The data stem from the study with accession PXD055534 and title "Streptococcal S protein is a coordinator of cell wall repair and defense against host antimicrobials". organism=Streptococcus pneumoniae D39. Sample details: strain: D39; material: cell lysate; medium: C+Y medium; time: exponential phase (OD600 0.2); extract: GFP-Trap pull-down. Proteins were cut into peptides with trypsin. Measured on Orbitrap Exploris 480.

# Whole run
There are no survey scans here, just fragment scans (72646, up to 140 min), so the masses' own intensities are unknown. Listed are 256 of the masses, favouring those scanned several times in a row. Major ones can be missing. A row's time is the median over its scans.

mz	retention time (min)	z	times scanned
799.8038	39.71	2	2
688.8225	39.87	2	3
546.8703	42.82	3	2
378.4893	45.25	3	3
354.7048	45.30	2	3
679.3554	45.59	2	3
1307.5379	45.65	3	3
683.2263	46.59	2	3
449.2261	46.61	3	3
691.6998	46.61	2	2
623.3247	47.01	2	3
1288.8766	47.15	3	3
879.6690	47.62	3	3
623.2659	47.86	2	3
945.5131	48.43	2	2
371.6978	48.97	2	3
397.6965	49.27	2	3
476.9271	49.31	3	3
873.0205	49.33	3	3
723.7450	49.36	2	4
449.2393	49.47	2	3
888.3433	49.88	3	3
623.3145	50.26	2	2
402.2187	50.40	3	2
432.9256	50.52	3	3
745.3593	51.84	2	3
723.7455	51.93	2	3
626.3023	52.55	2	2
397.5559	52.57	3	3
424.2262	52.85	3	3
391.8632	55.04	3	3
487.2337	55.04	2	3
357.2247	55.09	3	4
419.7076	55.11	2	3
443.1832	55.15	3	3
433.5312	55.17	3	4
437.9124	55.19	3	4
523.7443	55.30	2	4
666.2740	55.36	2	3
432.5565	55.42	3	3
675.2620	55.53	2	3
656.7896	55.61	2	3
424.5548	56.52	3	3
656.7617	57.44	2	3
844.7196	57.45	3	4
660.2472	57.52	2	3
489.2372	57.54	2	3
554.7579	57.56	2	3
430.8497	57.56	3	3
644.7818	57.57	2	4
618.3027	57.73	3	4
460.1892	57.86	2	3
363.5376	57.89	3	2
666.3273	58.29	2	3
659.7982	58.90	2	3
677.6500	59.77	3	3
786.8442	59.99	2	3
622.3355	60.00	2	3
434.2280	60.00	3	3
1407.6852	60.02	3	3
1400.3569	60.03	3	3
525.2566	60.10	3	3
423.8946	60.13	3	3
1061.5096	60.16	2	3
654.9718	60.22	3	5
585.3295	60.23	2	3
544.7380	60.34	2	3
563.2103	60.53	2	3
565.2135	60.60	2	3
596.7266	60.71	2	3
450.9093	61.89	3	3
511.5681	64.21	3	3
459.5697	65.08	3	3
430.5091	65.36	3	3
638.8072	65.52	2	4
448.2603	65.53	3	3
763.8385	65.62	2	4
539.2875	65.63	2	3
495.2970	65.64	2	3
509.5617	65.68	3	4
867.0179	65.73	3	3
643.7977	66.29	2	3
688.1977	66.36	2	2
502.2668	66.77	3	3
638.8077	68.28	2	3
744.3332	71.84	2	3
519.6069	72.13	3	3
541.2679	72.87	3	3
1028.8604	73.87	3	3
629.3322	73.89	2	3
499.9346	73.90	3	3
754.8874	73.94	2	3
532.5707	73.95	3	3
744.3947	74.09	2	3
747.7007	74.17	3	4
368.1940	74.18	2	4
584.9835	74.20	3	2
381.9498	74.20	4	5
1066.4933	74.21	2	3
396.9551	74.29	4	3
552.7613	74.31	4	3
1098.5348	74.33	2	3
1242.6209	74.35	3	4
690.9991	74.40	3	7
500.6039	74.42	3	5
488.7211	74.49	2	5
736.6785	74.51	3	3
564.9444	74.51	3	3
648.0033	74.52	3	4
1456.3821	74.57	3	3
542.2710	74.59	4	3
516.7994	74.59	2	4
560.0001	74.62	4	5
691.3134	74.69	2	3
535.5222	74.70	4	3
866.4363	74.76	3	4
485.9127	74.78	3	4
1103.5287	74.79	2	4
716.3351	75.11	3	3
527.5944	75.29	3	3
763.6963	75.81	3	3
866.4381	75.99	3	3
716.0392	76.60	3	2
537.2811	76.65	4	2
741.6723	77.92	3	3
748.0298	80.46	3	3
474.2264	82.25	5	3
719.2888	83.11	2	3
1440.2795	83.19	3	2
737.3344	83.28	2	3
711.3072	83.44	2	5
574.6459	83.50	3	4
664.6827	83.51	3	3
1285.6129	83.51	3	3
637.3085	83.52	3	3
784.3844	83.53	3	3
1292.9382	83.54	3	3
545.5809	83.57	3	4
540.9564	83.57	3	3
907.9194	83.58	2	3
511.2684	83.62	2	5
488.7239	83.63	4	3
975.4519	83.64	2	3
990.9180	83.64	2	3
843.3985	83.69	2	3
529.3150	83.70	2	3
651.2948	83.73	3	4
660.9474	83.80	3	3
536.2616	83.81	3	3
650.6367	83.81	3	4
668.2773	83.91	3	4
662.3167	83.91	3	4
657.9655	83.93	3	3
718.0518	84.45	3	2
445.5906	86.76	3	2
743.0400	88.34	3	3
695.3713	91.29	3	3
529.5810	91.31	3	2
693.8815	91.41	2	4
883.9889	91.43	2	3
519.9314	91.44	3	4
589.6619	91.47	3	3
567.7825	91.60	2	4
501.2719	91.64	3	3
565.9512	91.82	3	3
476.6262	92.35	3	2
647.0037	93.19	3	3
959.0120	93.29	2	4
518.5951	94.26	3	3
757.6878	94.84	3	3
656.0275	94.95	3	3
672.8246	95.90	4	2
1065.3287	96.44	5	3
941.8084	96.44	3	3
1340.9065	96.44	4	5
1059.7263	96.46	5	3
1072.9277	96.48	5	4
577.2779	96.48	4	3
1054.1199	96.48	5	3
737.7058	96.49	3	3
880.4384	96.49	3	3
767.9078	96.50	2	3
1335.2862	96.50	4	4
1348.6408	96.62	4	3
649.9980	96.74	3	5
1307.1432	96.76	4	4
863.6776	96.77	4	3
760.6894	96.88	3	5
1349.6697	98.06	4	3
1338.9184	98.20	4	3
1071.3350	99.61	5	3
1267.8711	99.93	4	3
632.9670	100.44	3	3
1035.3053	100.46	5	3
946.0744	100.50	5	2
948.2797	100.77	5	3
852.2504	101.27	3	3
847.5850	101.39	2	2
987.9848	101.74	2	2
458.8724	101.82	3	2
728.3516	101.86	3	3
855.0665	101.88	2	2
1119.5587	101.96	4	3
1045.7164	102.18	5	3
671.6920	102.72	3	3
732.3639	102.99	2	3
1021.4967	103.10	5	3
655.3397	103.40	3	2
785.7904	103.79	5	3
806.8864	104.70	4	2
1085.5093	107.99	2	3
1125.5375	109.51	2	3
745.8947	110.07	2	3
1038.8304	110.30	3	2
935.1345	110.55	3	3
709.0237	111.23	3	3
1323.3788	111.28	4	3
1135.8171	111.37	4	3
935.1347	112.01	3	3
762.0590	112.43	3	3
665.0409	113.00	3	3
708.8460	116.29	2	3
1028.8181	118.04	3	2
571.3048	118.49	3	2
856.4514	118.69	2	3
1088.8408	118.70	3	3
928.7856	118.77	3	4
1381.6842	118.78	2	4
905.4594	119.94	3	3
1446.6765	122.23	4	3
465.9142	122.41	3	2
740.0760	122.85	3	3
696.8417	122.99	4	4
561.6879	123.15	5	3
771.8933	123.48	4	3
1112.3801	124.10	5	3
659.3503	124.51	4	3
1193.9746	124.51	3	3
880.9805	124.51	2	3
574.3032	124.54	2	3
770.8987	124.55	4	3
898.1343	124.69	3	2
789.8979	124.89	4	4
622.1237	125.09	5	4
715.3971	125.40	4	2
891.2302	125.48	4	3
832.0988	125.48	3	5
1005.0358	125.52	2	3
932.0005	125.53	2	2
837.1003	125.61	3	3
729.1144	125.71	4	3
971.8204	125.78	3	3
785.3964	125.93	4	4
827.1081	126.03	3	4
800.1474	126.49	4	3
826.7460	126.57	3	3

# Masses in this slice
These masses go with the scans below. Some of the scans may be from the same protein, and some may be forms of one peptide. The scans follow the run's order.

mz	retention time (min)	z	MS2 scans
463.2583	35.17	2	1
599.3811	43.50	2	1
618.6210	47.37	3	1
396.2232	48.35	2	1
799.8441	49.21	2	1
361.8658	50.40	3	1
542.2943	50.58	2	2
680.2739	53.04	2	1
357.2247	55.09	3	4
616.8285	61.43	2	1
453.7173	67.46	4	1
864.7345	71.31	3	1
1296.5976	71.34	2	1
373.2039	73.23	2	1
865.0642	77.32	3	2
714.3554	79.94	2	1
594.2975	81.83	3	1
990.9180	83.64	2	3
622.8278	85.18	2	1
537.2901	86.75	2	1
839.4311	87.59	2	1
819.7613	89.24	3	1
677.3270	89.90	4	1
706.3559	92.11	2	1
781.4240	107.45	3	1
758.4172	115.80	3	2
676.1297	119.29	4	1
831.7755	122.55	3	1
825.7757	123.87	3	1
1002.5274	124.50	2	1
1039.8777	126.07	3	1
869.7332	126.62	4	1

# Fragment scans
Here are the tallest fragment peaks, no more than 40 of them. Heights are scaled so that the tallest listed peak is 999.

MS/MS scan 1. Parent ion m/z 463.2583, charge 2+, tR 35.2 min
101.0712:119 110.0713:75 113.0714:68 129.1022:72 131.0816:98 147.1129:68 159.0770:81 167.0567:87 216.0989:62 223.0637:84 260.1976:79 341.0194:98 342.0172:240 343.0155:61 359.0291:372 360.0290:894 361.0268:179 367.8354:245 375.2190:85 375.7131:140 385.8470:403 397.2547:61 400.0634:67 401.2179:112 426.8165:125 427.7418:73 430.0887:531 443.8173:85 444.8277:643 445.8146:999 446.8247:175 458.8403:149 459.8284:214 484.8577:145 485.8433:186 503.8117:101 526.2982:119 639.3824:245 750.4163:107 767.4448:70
ID: ASQLEHLK
Conf.: 99%
Labelled peaks: immonium Q at 101.07; immonium H at 110.07; y1-H2O at 129.10; a2 at 131.08; y1 at 147.11; b2 at 159.08; y2 at 260.20; y6-H2O++ at 375.22; y6-NH3++ at 375.71; y3 at 397.25; y7++ at 427.74; y4 at 526.30; y5 at 639.38; y6-NH3 at 750.42; y6 at 767.44

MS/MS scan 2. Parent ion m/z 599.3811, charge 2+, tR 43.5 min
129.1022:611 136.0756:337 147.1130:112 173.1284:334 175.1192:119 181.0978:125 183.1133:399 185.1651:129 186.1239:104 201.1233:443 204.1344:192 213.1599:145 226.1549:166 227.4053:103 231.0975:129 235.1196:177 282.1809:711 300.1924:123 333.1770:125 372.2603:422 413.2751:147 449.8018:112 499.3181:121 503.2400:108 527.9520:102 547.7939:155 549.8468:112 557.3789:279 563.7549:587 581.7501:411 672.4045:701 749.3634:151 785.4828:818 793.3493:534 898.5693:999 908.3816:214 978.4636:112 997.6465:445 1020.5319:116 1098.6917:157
ID: VTVLIDGKPKK
Conf.: 99%
Labelled peaks: y1-H2O at 129.10; y1 at 147.11; a2 at 173.13; b2-H2O at 183.11; internal VL-CO at 185.17; internal GK at 186.12; b2 at 201.12; internal VL at 213.16; internal KP at 226.15; b3-H2O at 282.18; b3 at 300.19; y3 at 372.26; b4 at 413.28; y9++ at 499.32; y10++ at 549.85; y5 at 557.38; y6 at 672.40; y7 at 785.48; y8 at 898.57; y9 at 997.65; y10 at 1098.69

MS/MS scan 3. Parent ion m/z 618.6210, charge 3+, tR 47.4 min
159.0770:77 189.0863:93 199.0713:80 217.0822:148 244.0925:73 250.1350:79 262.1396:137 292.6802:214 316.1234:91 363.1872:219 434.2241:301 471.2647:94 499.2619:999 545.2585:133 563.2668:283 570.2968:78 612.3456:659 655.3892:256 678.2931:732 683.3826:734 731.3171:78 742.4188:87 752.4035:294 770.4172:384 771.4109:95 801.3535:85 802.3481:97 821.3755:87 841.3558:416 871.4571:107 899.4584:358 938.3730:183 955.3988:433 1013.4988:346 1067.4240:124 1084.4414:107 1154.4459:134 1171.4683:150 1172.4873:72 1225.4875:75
ID: VRNEIASENYDEATDK
Conf.: 99%
Labelled peaks: internal AS at 159.08; internal SE-CO at 189.09; internal SE-H2O at 199.07; internal SE at 217.08; internal NE at 244.09; b4++ at 250.14; y2 at 262.14; y3 at 363.19; y4 at 434.22; a4 at 471.26; b4 at 499.26; y5-H2O at 545.26; y5 at 563.27; b5 at 612.35; a6 at 655.39; y6 at 678.29; b6 at 683.38; a7 at 742.42; b7-H2O at 752.40; b7 at 770.42; y7 at 841.36; a8 at 871.46; b8 at 899.46; y8-NH3 at 938.37; y8 at 955.40; b9 at 1013.50; y9-NH3 at 1067.42; y9 at 1084.44; y10-NH3 at 1154.45; y10 at 1171.47; y11-NH3 at 1225.49

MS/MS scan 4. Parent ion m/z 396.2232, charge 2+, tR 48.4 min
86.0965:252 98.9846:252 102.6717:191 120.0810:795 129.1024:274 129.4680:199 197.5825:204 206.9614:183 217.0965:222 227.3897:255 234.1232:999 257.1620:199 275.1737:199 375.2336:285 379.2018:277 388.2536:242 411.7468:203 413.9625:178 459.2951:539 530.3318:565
ID: NFAAIQK
Conf.: 98%
Labelled peaks: immonium L/I at 86.10; immonium F at 120.08; y1-H2O at 129.10; a2 at 234.12; y2-H2O at 257.16; y2 at 275.17; y3 at 388.25; y4 at 459.30; y5 at 530.33

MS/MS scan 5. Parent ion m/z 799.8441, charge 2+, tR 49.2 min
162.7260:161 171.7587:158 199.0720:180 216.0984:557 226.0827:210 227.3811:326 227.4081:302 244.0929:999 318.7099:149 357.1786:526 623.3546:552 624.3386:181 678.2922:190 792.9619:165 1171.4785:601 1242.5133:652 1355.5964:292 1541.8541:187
Against scan 3, this peptide measures about 255.17 Da lighter. Recurring here: scan 3's y6 and y10. Shifted by that mass: scan 3's b4 to 244.09 (b2 here), b5 to 357.18 (b3 here).
ID: NEIASENYDEATDK
Conf.: 90%
Labelled peaks: a2 at 216.10; b2-H2O at 226.08; b2 at 244.09; b3 at 357.18; y6 at 678.29; y10 at 1171.48; y11 at 1242.51; y12 at 1355.60

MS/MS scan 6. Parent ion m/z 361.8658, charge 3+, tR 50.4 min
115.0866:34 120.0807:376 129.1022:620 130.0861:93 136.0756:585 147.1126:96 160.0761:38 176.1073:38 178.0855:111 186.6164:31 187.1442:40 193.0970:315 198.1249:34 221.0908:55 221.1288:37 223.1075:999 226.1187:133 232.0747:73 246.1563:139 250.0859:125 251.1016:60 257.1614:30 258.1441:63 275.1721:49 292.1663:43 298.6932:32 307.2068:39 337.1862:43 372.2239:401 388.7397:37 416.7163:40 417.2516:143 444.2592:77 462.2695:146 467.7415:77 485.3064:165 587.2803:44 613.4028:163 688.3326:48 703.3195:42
ID: SYGYKLPQK
Conf.: 99%
Labelled peaks: y1-H2O at 129.10; y1-NH3 at 130.09; immonium Y at 136.08; y1 at 147.11; y3++ at 186.62; internal YG-CO at 193.10; internal PQ-CO at 198.12; internal YG at 221.09; a2 at 223.11; internal PQ at 226.12; b2 at 251.10; y2-H2O at 257.16; y2-NH3 at 258.14; y2 at 275.17; internal YK at 292.17; y5-NH3++ at 298.69; y5++ at 307.21; y3 at 372.22; y6++ at 388.74; y7++ at 417.25; internal GYKL at 462.27; y4 at 485.31; y5 at 613.40

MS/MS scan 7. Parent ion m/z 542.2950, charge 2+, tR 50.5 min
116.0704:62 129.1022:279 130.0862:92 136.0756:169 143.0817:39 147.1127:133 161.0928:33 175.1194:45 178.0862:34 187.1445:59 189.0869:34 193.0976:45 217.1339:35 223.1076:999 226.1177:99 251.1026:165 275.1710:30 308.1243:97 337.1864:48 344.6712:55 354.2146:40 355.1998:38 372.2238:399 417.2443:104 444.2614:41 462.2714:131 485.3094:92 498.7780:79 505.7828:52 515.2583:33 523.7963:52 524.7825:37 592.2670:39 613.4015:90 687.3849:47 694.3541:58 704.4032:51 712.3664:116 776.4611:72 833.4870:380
The same neutral mass as scan 6, at another charge and at about the same time. Shared peaks include scan 6's b2, y1, y2, y3, y4, y5 and y7++.
ID: SYGYKLPQK
Conf.: 99%
Labelled peaks: y1-H2O at 129.10; y1-NH3 at 130.09; immonium Y at 136.08; y1 at 147.11; a2 at 223.11; internal PQ at 226.12; b2 at 251.10; y2 at 275.17; b3 at 308.12; y3-H2O at 354.21; y3-NH3 at 355.20; y3 at 372.22; y7++ at 417.24; internal GYKL at 462.27; y4 at 485.31; y8++ at 498.78; y5 at 613.40; b6-H2O at 694.35; b6 at 712.37; y6 at 776.46; y7 at 833.49

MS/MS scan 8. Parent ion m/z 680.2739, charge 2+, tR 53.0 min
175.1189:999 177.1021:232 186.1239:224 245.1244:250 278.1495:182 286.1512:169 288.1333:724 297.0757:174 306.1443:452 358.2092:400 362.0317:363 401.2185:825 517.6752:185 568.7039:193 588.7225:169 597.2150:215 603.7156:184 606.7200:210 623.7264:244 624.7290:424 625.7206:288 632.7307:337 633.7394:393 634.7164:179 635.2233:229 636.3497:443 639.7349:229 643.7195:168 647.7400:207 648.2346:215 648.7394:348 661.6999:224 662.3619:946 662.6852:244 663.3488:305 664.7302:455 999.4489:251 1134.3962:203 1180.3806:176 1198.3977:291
ID: no peptide assigned

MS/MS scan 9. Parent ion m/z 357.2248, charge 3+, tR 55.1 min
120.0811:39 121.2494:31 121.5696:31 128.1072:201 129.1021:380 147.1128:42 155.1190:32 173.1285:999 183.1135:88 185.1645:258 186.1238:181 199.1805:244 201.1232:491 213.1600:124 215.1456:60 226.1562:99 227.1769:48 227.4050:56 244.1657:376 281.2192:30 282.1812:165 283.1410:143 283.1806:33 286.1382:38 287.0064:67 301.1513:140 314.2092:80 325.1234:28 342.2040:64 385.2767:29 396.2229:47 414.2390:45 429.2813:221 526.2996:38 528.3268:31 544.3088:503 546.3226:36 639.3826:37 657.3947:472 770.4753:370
Against scan 2, this peptide measures about 128.10 Da lighter. Shared peaks include scan 2's b2 and y1. Moved by the same mass: scan 2's y3 to 244.17 (y2 here), y5 to 429.28 (y4 here), y6 to 544.31 (y5 here), y7 to 657.39 (y6 here), y8 to 770.48 (y7 here).
ID: VTVLIDGKPK
Conf.: 99%
Labelled peaks: y1-H2O at 129.10; y1 at 147.11; a2 at 173.13; b2-H2O at 183.11; internal VL-CO at 185.16; internal GK at 186.12; internal LI-CO at 199.18; b2 at 201.12; internal VL at 213.16; y4++ at 215.15; y2-H2O at 226.16; internal LI at 227.18; y2 at 244.17; b3-H2O at 282.18; internal IDG at 286.14; internal DGK at 301.15; internal TVL at 314.21; internal LID at 342.20; y4 at 429.28; y5-H2O at 526.30; y5 at 544.31; y6-H2O at 639.38; y6 at 657.39; y7 at 770.48

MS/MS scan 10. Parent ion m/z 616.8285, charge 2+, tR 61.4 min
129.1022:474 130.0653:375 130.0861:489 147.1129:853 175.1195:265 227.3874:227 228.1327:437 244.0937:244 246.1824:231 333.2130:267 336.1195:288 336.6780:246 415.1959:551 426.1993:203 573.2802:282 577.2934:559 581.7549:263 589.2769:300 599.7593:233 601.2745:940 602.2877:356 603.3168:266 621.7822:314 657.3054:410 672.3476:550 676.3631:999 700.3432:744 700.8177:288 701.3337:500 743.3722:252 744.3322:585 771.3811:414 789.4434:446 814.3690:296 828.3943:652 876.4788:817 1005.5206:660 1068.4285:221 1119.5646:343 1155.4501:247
ID: INESIVTTEAR
Conf.: 99%
Labelled peaks: y1 at 175.12; b2 at 228.13; b4-H2O at 426.20; y5 at 577.29; y6 at 676.36; y7 at 789.44; y8 at 876.48; y9 at 1005.52; y10 at 1119.56

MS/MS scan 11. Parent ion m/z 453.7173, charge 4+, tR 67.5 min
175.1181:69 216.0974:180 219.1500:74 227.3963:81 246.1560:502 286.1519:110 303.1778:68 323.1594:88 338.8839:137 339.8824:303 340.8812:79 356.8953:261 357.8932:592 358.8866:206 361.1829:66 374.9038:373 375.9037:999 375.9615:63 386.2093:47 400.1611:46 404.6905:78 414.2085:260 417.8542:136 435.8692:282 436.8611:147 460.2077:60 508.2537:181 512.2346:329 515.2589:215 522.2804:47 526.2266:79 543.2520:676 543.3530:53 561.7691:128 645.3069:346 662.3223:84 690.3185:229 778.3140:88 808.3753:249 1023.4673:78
ID: REQEFVSQYHFDAR
Conf.: 99%
Labelled peaks: y1 at 175.12; internal SQ at 216.10; y2 at 246.16; b2 at 286.15; y5++ at 323.16; y3 at 361.18; a3 at 386.21; internal HFD at 400.16; y6++ at 404.69; b3 at 414.21; y7-NH3++ at 460.21; y4 at 508.25; y8++ at 512.23; a4 at 515.26; b4-NH3 at 526.23; b4 at 543.25; y9++ at 561.77; y5 at 645.31; a5 at 662.32; b5 at 690.32; y6 at 808.38; y8 at 1023.47

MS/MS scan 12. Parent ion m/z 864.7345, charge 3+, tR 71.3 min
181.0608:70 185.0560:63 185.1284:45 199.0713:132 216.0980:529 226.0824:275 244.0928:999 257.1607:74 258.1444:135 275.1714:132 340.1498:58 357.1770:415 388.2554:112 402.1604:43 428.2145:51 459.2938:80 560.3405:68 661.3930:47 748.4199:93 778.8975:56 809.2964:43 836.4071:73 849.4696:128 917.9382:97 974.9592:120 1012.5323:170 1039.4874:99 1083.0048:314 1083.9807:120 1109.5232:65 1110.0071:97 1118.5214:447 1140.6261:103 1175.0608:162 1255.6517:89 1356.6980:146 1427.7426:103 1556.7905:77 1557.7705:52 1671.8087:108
Relative to scan 5, this peptide measures about 993.51 Da heavier. Shared peaks include scan 5's b2 and b3. Moved by the same mass: that scan's y6 to 1671.81 (y15 here).
ID: NEIASENYDEATDKYTSTTALQK
Conf.: 99%
Labelled peaks: internal IA at 185.13; a2 at 216.10; b2-H2O at 226.08; b2 at 244.09; y2-H2O at 257.16; y2-NH3 at 258.14; y2 at 275.17; b3-NH3 at 340.15; b3 at 357.18; y3 at 388.26; internal ASEN at 402.16; b4 at 428.21; y4 at 459.29; y5 at 560.34; y6 at 661.39; y7 at 748.42; y14++ at 778.90; y15++ at 836.41; y8 at 849.47; y16++ at 917.94; y17++ at 974.96; y9 at 1012.53; y18++ at 1039.49; y19++ at 1083.00; y20-NH3++ at 1110.01; y20++ at 1118.52; y10 at 1140.63; y21++ at 1175.06; y11 at 1255.65; y12 at 1356.70; y13 at 1427.74; y14 at 1556.79; y15 at 1671.81

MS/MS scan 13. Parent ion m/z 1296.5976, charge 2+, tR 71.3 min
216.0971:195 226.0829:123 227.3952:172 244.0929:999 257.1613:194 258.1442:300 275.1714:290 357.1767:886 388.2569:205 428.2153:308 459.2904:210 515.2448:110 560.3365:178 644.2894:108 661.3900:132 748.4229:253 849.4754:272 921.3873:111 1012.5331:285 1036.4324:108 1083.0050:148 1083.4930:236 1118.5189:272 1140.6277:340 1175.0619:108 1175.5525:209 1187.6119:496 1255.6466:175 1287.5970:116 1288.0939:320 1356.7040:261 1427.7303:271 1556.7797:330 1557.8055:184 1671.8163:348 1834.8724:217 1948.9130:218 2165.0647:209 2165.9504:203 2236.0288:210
Same neutral mass as scan 12, at another charge and at about the same time. The peaks in common include scan 12's y11, y12, y13, y14, y15, y19++, y20++ and y21++.
ID: NEIASENYDEATDKYTSTTALQK
Conf.: 99%
Labelled peaks: a2 at 216.10; b2-H2O at 226.08; b2 at 244.09; y2-H2O at 257.16; y2-NH3 at 258.14; y2 at 275.17; b3 at 357.18; y3 at 388.26; b4 at 428.22; y4 at 459.29; b5 at 515.24; y5 at 560.34; b6 at 644.29; y6 at 661.39; y7 at 748.42; y8 at 849.48; b8 at 921.39; y9 at 1012.53; b9 at 1036.43; y19++ at 1083.01; y20++ at 1118.52; y10 at 1140.63; y21++ at 1175.06; y11 at 1255.65; prec-H2O++ at 1287.60; prec-NH3++ at 1288.09; y12 at 1356.70; y13 at 1427.73; y14 at 1556.78; y15 at 1671.82; y16 at 1834.87; y17 at 1948.91; y20 at 2236.03

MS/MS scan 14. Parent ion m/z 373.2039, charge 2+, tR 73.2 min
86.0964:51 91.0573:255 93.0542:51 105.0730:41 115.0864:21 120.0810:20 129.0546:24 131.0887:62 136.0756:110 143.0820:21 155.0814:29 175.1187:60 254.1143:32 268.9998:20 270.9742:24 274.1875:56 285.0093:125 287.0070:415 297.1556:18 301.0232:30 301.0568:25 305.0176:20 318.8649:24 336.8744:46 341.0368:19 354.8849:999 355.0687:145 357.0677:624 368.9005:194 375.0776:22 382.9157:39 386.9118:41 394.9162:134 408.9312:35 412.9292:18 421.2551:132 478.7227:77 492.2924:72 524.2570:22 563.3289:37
ID: (pyro)-QAAAFVR
Conf.: 90%
Labelled peaks: immonium F at 120.08; a2 at 155.08; y1 at 175.12; b3 at 254.11; y2 at 274.19; y3 at 421.26; y4 at 492.29; y5 at 563.33

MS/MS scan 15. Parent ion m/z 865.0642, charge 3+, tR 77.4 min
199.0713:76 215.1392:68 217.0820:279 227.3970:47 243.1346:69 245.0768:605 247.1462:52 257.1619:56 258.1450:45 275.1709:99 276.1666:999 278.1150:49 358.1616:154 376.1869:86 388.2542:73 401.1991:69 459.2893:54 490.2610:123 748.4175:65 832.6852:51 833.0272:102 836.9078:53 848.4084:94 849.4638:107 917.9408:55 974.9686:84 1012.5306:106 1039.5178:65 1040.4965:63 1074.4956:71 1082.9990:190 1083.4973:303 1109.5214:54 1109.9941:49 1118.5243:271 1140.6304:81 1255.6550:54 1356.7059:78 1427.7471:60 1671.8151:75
Relative to scan 12, this peptide measures about 0.99 Da heavier. The peaks in common include that scan's y11, y12, y13, y15, y16++, y17++, y19++ and y20++. Moved by the same mass: scan 12's b2 to 245.08, b3 to 358.16.
ID: N(deam)EIASENYDEATDKYTSTTALQK
Conf.: 95%
Labelled peaks: internal EI-CO at 215.14; a2 at 217.08; internal EI at 243.13; b2 at 245.08; y2-H2O at 257.16; y2-NH3 at 258.15; y2 at 275.17; internal NY at 278.12; b3 at 358.16; y3 at 388.25; y4 at 459.29; y7 at 748.42; y8 at 849.46; y16++ at 917.94; y17++ at 974.97; y9 at 1012.53; y19-NH3++ at 1074.50; y19++ at 1083.00; y19++ 13C at 1083.50; y20-H2O++ at 1109.52; y20-NH3++ at 1109.99; y20++ at 1118.52; y10 at 1140.63; y11 at 1255.66; y12 at 1356.71; y13 at 1427.75; y15 at 1671.82

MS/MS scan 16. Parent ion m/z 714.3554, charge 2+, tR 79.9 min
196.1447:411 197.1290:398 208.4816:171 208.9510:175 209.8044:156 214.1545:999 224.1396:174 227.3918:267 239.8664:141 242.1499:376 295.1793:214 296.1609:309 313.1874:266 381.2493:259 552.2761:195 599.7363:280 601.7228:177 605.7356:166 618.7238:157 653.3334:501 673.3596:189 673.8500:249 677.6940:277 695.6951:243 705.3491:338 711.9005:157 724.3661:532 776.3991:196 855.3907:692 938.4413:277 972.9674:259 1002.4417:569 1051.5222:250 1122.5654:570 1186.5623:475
ID: QIAIM(ox)MATYNGAK
Conf.: 95%
Labelled peaks: a2 at 214.15; b2-H2O at 224.14; b2 at 242.15; b3-H2O at 295.18; b3-NH3 at 296.16; b3 at 313.19; y5 at 552.28; y6 at 653.33; prec-H2O++ at 705.35; y7 at 724.37; y8 at 855.39; y9-CH4SO at 938.44; y9 at 1002.44; y10-CH4SO at 1051.52; y11-CH4SO at 1122.57; y11 at 1186.56

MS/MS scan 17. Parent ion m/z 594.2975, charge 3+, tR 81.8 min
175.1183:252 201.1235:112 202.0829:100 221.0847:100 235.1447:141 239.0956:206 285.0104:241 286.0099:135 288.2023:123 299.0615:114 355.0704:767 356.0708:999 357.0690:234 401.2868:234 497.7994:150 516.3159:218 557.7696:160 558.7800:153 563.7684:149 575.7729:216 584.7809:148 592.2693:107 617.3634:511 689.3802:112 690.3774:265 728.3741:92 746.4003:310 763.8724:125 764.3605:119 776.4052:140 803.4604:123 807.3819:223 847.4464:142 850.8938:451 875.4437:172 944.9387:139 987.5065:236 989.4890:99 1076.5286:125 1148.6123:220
ID: VYQNSLSNEETDIIR
Conf.: 99%
Labelled peaks: y1 at 175.12; a2 at 235.14; y2 at 288.20; y3 at 401.29; y4 at 516.32; b5 at 592.27; y5 at 617.36; y6 at 746.40; y7 at 875.44; y8 at 989.49; y9 at 1076.53

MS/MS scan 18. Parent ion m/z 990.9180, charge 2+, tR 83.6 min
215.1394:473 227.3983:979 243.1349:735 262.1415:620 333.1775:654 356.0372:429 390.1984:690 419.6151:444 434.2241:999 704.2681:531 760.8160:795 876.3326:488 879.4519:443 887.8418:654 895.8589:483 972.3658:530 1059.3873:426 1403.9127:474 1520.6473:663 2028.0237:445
ID: none found

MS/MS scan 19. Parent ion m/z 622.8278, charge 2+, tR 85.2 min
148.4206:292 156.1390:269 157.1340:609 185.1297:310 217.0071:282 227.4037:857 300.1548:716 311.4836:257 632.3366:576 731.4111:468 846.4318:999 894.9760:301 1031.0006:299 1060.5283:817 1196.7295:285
ID: ALDVDVTELNR
Conf.: 99%
Labelled peaks: a2 at 157.13; b2 at 185.13; b3 at 300.15; y5 at 632.34; y6 at 731.41; y7 at 846.43; y9 at 1060.53

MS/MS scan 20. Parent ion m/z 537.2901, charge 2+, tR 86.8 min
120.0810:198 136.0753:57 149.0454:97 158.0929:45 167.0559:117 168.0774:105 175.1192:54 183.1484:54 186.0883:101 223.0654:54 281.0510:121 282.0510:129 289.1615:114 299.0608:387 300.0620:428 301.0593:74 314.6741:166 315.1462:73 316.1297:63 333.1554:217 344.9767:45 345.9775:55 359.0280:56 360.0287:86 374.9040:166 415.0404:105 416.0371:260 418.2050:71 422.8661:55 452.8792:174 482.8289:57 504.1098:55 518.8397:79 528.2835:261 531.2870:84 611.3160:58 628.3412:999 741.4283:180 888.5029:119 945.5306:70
ID: QGFLPIENR
Conf.: 50%
Other possibilities: QGFLPLENR (confidence 50%)
Mass alone cannot separate the I and L versions.
Labelled peaks (best match): immonium F at 120.08; a2 at 158.09; b2-H2O at 168.08; y1 at 175.12; b2 at 186.09; y2 at 289.16; y5++ at 314.67; b3-H2O at 315.15; b3-NH3 at 316.13; b3 at 333.16; y3 at 418.21; prec-H2O++ at 528.28; y4 at 531.29; y5-NH3 at 611.32; y5 at 628.34; y6 at 741.43; y7 at 888.50; y8 at 945.53

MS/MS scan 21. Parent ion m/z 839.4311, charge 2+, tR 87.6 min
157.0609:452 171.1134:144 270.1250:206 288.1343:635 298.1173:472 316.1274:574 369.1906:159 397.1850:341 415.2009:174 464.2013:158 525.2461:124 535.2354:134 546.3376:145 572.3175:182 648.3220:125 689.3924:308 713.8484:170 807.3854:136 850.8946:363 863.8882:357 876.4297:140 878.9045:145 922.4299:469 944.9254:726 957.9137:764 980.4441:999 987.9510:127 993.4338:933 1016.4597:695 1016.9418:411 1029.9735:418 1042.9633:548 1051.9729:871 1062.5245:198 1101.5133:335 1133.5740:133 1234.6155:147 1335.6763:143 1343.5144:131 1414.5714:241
ID: VATATTASVLDIAN(deam)SDK
Conf.: 80%
Labelled peaks: b2 at 171.11; y4 at 464.20; y5 at 535.24; y6 at 648.32; y8 at 876.43; y10 at 1062.52; y11 at 1133.57; y12 at 1234.62; y13 at 1335.68

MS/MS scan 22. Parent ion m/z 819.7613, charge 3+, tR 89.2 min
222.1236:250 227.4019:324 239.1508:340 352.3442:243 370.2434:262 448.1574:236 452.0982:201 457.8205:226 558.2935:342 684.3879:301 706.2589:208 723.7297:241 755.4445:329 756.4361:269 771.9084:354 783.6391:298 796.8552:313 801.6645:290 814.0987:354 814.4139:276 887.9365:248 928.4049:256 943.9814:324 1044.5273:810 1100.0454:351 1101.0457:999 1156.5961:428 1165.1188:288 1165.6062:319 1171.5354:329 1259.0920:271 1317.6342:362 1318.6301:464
ID: KQISNLQQSISDAEQRGENALK
Conf.: 90%
Labelled peaks: b2-H2O at 239.15; b3 at 370.24; y10++ at 558.29; prec-NH3+++ at 814.10; y15-H2O++ at 814.41; y17++ at 943.98; y9 at 1044.53; y20++ at 1101.05; y21-NH3++ at 1156.60; y12 at 1317.63; y12 13C at 1318.63

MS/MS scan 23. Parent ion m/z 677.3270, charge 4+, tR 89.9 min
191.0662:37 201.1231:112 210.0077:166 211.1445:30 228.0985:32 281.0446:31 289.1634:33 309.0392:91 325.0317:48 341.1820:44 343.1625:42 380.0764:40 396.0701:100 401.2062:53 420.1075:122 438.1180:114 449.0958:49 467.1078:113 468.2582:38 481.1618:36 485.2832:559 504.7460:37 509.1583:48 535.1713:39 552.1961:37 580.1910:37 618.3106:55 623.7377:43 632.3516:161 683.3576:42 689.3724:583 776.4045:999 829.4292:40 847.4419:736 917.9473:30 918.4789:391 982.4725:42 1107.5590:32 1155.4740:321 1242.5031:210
ID: no confident match

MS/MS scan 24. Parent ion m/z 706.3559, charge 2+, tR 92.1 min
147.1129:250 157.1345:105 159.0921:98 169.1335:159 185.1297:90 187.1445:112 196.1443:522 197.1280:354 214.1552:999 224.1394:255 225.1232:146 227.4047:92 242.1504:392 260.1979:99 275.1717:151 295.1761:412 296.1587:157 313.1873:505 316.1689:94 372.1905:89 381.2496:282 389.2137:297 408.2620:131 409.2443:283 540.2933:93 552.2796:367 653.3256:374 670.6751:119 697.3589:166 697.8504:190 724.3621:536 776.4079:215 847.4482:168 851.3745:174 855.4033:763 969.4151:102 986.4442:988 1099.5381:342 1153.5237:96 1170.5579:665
Against scan 16, this peptide measures about 16.00 Da lighter. The peaks in common include scan 16's b2, b3, y5, y6, y7 and y8. Shifted by that mass: scan 16's y9 to 986.44, y11 to 1170.56.
ID: QIAIMMATYNGAK
Conf.: 99%
Labelled peaks: y1 at 147.11; internal IA-CO at 157.13; internal IA at 185.13; a2 at 214.16; b2-H2O at 224.14; b2-NH3 at 225.12; b2 at 242.15; y3 at 275.17; b3-H2O at 295.18; b3-NH3 at 296.16; b3 at 313.19; internal AIM at 316.17; y4-NH3 at 372.19; y4 at 389.21; b4-H2O at 408.26; b4-NH3 at 409.24; y5 at 552.28; y6 at 653.33; prec-H2O++ at 697.36; prec-NH3++ at 697.85; y7 at 724.36; y8 at 855.40; y9-NH3 at 969.42; y9 at 986.44; y10 at 1099.54; y11 at 1170.56

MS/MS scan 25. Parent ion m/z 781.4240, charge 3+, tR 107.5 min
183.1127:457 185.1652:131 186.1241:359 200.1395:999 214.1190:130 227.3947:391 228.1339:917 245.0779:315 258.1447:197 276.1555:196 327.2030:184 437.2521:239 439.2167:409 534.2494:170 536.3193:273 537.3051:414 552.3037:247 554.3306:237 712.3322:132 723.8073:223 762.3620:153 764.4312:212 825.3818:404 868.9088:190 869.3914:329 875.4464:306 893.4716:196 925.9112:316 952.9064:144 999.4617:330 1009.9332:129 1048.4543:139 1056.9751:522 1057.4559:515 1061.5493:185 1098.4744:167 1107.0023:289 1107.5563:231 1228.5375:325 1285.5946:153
ID: NLPNVKVATATTASVLDIANSDK
Conf.: 60%
Labelled peaks: a2 at 200.14; b2 at 228.13; internal ASV at 258.14; y5 at 534.25; y7 at 762.36; y8 at 875.45; y10 at 1061.55

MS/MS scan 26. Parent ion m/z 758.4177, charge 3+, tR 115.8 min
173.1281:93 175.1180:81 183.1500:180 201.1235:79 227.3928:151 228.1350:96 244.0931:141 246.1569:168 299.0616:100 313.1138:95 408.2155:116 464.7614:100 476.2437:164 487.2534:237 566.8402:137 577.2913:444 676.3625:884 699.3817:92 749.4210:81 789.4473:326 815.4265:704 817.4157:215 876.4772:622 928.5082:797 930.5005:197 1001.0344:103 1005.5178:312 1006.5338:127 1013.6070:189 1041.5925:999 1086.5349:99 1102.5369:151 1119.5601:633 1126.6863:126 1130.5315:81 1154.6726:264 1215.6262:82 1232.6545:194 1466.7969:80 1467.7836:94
Compared with scan 10, the neutral mass is about 1040.59 Da heavier. Shared peaks include that scan's y1, y5, y6, y7, y8, y9 and y10.
ID: LRDLTTDLLINESIVTTEAR
Conf.: 99%
Labelled peaks: internal SI-CO at 173.13; y1 at 175.12; internal SI at 201.12; internal IN at 228.14; internal NE at 244.09; y2 at 246.16; b7++ at 408.22; b8++ at 464.76; y4 at 476.24; y5 at 577.29; y6 at 676.36; b12++ at 699.38; y7 at 789.45; b7 at 815.43; y8 at 876.48; b8 at 928.51; y9 at 1005.52; b9 at 1041.59; y10-NH3 at 1102.54; y10 at 1119.56; a10 at 1126.69; b10 at 1154.67; y11-NH3 at 1215.63; y11 at 1232.65; b13-H2O at 1466.80; b13-NH3 at 1467.78

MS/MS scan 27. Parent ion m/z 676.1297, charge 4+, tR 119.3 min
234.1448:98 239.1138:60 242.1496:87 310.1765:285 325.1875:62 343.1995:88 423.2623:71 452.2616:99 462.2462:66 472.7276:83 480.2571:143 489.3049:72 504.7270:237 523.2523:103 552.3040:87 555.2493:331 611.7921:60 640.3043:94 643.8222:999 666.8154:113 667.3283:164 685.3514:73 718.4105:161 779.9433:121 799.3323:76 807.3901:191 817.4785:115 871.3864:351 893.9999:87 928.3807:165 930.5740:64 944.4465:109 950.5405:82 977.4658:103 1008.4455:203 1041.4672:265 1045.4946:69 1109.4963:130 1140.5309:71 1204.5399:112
ID: VATATTASVLDIANSDKLLVTQAAISK
Conf.: 90%
Labelled peaks: y2 at 234.14; b4-H2O at 325.19; b4 at 343.20; y5 at 489.30; b8-H2O at 685.35; y7 at 718.41; y15++ at 779.94; y8 at 817.48; y17++ at 894.00; y18++ at 950.54

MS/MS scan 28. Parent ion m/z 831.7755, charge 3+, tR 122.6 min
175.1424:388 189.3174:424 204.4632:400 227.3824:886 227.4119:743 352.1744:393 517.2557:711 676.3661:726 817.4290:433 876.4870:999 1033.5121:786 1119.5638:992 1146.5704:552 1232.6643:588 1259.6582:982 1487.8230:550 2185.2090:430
ID: AM(ox)LRDLTTDLLINESIVTTEAR selected as M+2
Conf.: 90%
Labelled peaks: b9++ at 517.26; y6 at 676.37; b7 at 817.43; y8 at 876.49; b9 at 1033.51; y10 at 1119.56; b10 at 1146.57; y11 at 1232.66; b11 at 1259.66

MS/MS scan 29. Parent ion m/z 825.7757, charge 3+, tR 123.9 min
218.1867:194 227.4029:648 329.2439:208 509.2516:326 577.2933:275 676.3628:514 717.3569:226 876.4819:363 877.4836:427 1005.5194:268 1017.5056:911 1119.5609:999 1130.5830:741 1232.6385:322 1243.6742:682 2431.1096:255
Against scan 26, the neutral mass is about 202.07 Da heavier. The peaks in common include scan 26's y5, y6, y8, y9, y10 and y11. Moved by the same mass, divided by the ion's charge: that scan's b7 to 1017.51 (b9 here), b7++ to 509.25 (b9++ here), b8 to 1130.58 (b10 here), b9 to 1243.67 (b11 here).
ID: AMLRDLTTDLLINESIVTTEAR
Conf.: 90%
Labelled peaks: b9++ at 509.25; y5 at 577.29; y6 at 676.36; y8 at 876.48; y9 at 1005.52; b9 at 1017.51; y10 at 1119.56; b10 at 1130.58; y11 at 1232.64; b11 at 1243.67

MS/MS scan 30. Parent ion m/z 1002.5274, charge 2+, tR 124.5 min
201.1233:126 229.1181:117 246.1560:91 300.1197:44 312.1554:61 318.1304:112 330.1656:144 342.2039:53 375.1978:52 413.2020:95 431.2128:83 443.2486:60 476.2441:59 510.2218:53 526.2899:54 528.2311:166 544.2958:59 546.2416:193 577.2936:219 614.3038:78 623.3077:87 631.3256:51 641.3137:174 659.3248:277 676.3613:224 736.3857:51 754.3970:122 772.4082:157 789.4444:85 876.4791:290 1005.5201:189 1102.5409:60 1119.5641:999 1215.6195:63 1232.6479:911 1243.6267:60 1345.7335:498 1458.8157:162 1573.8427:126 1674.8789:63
Compared with scan 26, the neutral mass is about 269.19 Da lighter. The peaks in common include that scan's y4, y5, y6, y7, y8, y9, y10 and y11. Shifted by that mass: that scan's b7 to 546.24 (b5 here), b8 to 659.32 (b6 here), b9 to 772.41 (b7 here).
ID: DLTTDLLINESIVTTEAR
Conf.: 99%
Labelled peaks: a2 at 201.12; b2 at 229.12; y2 at 246.16; internal TTD-H2O at 300.12; b3-H2O at 312.16; internal TTD at 318.13; b3 at 330.17; internal DLL at 342.20; y3 at 375.20; b4-H2O at 413.20; b4 at 431.21; internal TDLL at 443.25; y4 at 476.24; b5-H2O at 528.23; b5 at 546.24; y5 at 577.29; a6 at 631.33; b6-H2O at 641.31; b6 at 659.32; y6 at 676.36; b7-H2O at 754.40; b7 at 772.41; y7 at 789.44; y8 at 876.48; y9 at 1005.52; y10-NH3 at 1102.54; y10 at 1119.56; b11 at 1215.62; y11 at 1232.65; y12 at 1345.73; y13 at 1458.82; y14 at 1573.84; y15 at 1674.88

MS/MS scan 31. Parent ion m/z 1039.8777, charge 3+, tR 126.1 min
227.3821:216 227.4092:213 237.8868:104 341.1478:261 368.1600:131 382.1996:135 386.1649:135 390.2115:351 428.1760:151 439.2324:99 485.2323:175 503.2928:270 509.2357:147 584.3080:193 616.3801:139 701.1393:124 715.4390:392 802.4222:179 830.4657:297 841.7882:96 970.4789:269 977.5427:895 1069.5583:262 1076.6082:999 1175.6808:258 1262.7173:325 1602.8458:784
ID: EAGQVVLSDAVFGIEPNESVVFDVIISQR
Conf.: 99%
Labelled peaks: internal EPN at 341.15; b4-H2O at 368.16; b4 at 386.16; y3 at 390.21; internal PNES at 428.18; b5 at 485.23; y4 at 503.29; b6 at 584.31; y5 at 616.38; y6 at 715.44; y7 at 830.47; b10 at 970.48; y8 at 977.54; b11 at 1069.56; y9 at 1076.61; y10 at 1175.68; y11 at 1262.72; y14 at 1602.85

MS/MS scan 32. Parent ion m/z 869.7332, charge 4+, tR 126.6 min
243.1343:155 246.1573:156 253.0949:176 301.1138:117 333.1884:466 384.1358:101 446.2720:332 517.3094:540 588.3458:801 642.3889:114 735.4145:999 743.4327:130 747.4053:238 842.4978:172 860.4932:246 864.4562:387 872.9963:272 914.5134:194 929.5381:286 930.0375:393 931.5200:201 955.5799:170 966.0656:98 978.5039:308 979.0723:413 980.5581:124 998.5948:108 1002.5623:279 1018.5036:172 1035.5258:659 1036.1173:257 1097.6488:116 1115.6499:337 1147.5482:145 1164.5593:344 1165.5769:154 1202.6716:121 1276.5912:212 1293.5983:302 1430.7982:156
ID: TAEFAKVLAALSIDSKVLVILEEGNEFAALSAR
Conf.: 99%
Labelled peaks: internal LE at 243.13; y2 at 246.16; internal EGN at 301.11; y3 at 333.19; y4 at 446.27; y5 at 517.31; y6 at 588.35; y7 at 735.41; b7 at 747.41; b8 at 860.49; y8 at 864.46; b17++ at 873.00; b26+++ at 914.51; b18++ at 929.54; b18++ 13C at 930.04; b9 at 931.52; y9 at 978.50; b19++ at 979.07; b10 at 1002.56; y10-NH3 at 1018.50; y10 at 1035.53; b11-H2O at 1097.65; b11 at 1115.65; y11-NH3 at 1147.55; y11 at 1164.56; b12 at 1202.67; y12-NH3 at 1276.59; y12 at 1293.60; b14 at 1430.80

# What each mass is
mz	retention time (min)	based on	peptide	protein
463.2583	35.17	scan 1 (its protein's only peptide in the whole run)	ASQLEHLK	Lipoprotein, putative (A0A0H2ZMJ7) (rests on one peptide)
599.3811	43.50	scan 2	VTVLIDGKPKK	rpmB
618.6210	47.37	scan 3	VRNEIASENYDEATDK	rplQ
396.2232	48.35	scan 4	NFAAIQK	cps2F
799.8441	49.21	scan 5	NEIASENYDEATDK	rplQ
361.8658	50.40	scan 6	SYGYKLPQK	rplD
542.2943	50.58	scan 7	SYGYKLPQK	rplD
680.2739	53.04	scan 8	unlabelled	-
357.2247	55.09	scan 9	VTVLIDGKPK	rpmB
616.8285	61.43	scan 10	INESIVTTEAR	rplQ
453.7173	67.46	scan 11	REQEFVSQYHFDAR	Uncharacterized protein (A0A0H2ZLK3)
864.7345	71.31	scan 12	NEIASENYDEATDKYTSTTALQK	rplQ
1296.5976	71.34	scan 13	NEIASENYDEATDKYTSTTALQK	rplQ
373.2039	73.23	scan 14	(pyro)-QAAAFVR	rplQ
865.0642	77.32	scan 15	N(deam)EIASENYDEATDKYTSTTALQK	rplQ
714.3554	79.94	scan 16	QIAIM(ox)MATYNGAK	cps2F
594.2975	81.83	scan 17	VYQNSLSNEETDIIR	cps2F
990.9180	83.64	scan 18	unlabelled	-
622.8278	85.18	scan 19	ALDVDVTELNR	cps2F
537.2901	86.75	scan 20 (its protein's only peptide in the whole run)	QGFLPIENR (I or L uncertain)	coaD (rests on one peptide)
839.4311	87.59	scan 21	VATATTASVLDIAN(deam)SDK (uncertain)	rplD, if the peptide is right
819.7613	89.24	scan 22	KQISNLQQSISDAEQRGENALK	KRT1 of Homo sapiens (or a close relative), a contaminant
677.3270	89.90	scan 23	unlabelled	-
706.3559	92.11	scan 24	QIAIMMATYNGAK	cps2F
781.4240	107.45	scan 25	NLPNVKVATATTASVLDIANSDK (uncertain)	rplD, if the peptide is right
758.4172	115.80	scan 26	LRDLTTDLLINESIVTTEAR	rplQ
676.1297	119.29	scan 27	VATATTASVLDIANSDKLLVTQAAISK	rplD
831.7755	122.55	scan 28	AM(ox)LRDLTTDLLINESIVTTEAR selected as M+2	rplQ
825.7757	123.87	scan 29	AMLRDLTTDLLINESIVTTEAR	rplQ
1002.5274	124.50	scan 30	DLTTDLLINESIVTTEAR	rplQ
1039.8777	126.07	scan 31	EAGQVVLSDAVFGIEPNESVVFDVIISQR	rplD
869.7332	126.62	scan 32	TAEFAKVLAALSIDSKVLVILEEGNEFAALSAR	rplD

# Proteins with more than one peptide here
- Scans 2 and 9: 2 peptides of Large ribosomal subunit protein bL28 (rpmB, Q04M37). These scans cover residues 36-46 of its 62 residues.
- Scans 3, 5, 10, 12, 13, 14, 15, 26, 28, 29 and 30: 8 peptides of Large ribosomal subunit protein bL17 (rplQ, Q04ML0). These scans cover residues 15-36 and 61-90 of its 128 residues.
- Scans 4, 16, 17, 19 and 24: 4 peptides of Glycosyl transferase, group 2 family protein (cps2F, A0A0H2ZPF7). These scans cover residues 5-17, 78-84, 151-161 and 263-277 of its 314 residues.
- Scans 6, 7, 27, 31 and 32: 4 peptides of Large ribosomal subunit protein uL4 (rplD, Q04MN5). These scans cover residues 13-41, 96-104, 136-168 and 175-201 of its 207 residues. Scans 21 and 25 may belong here too.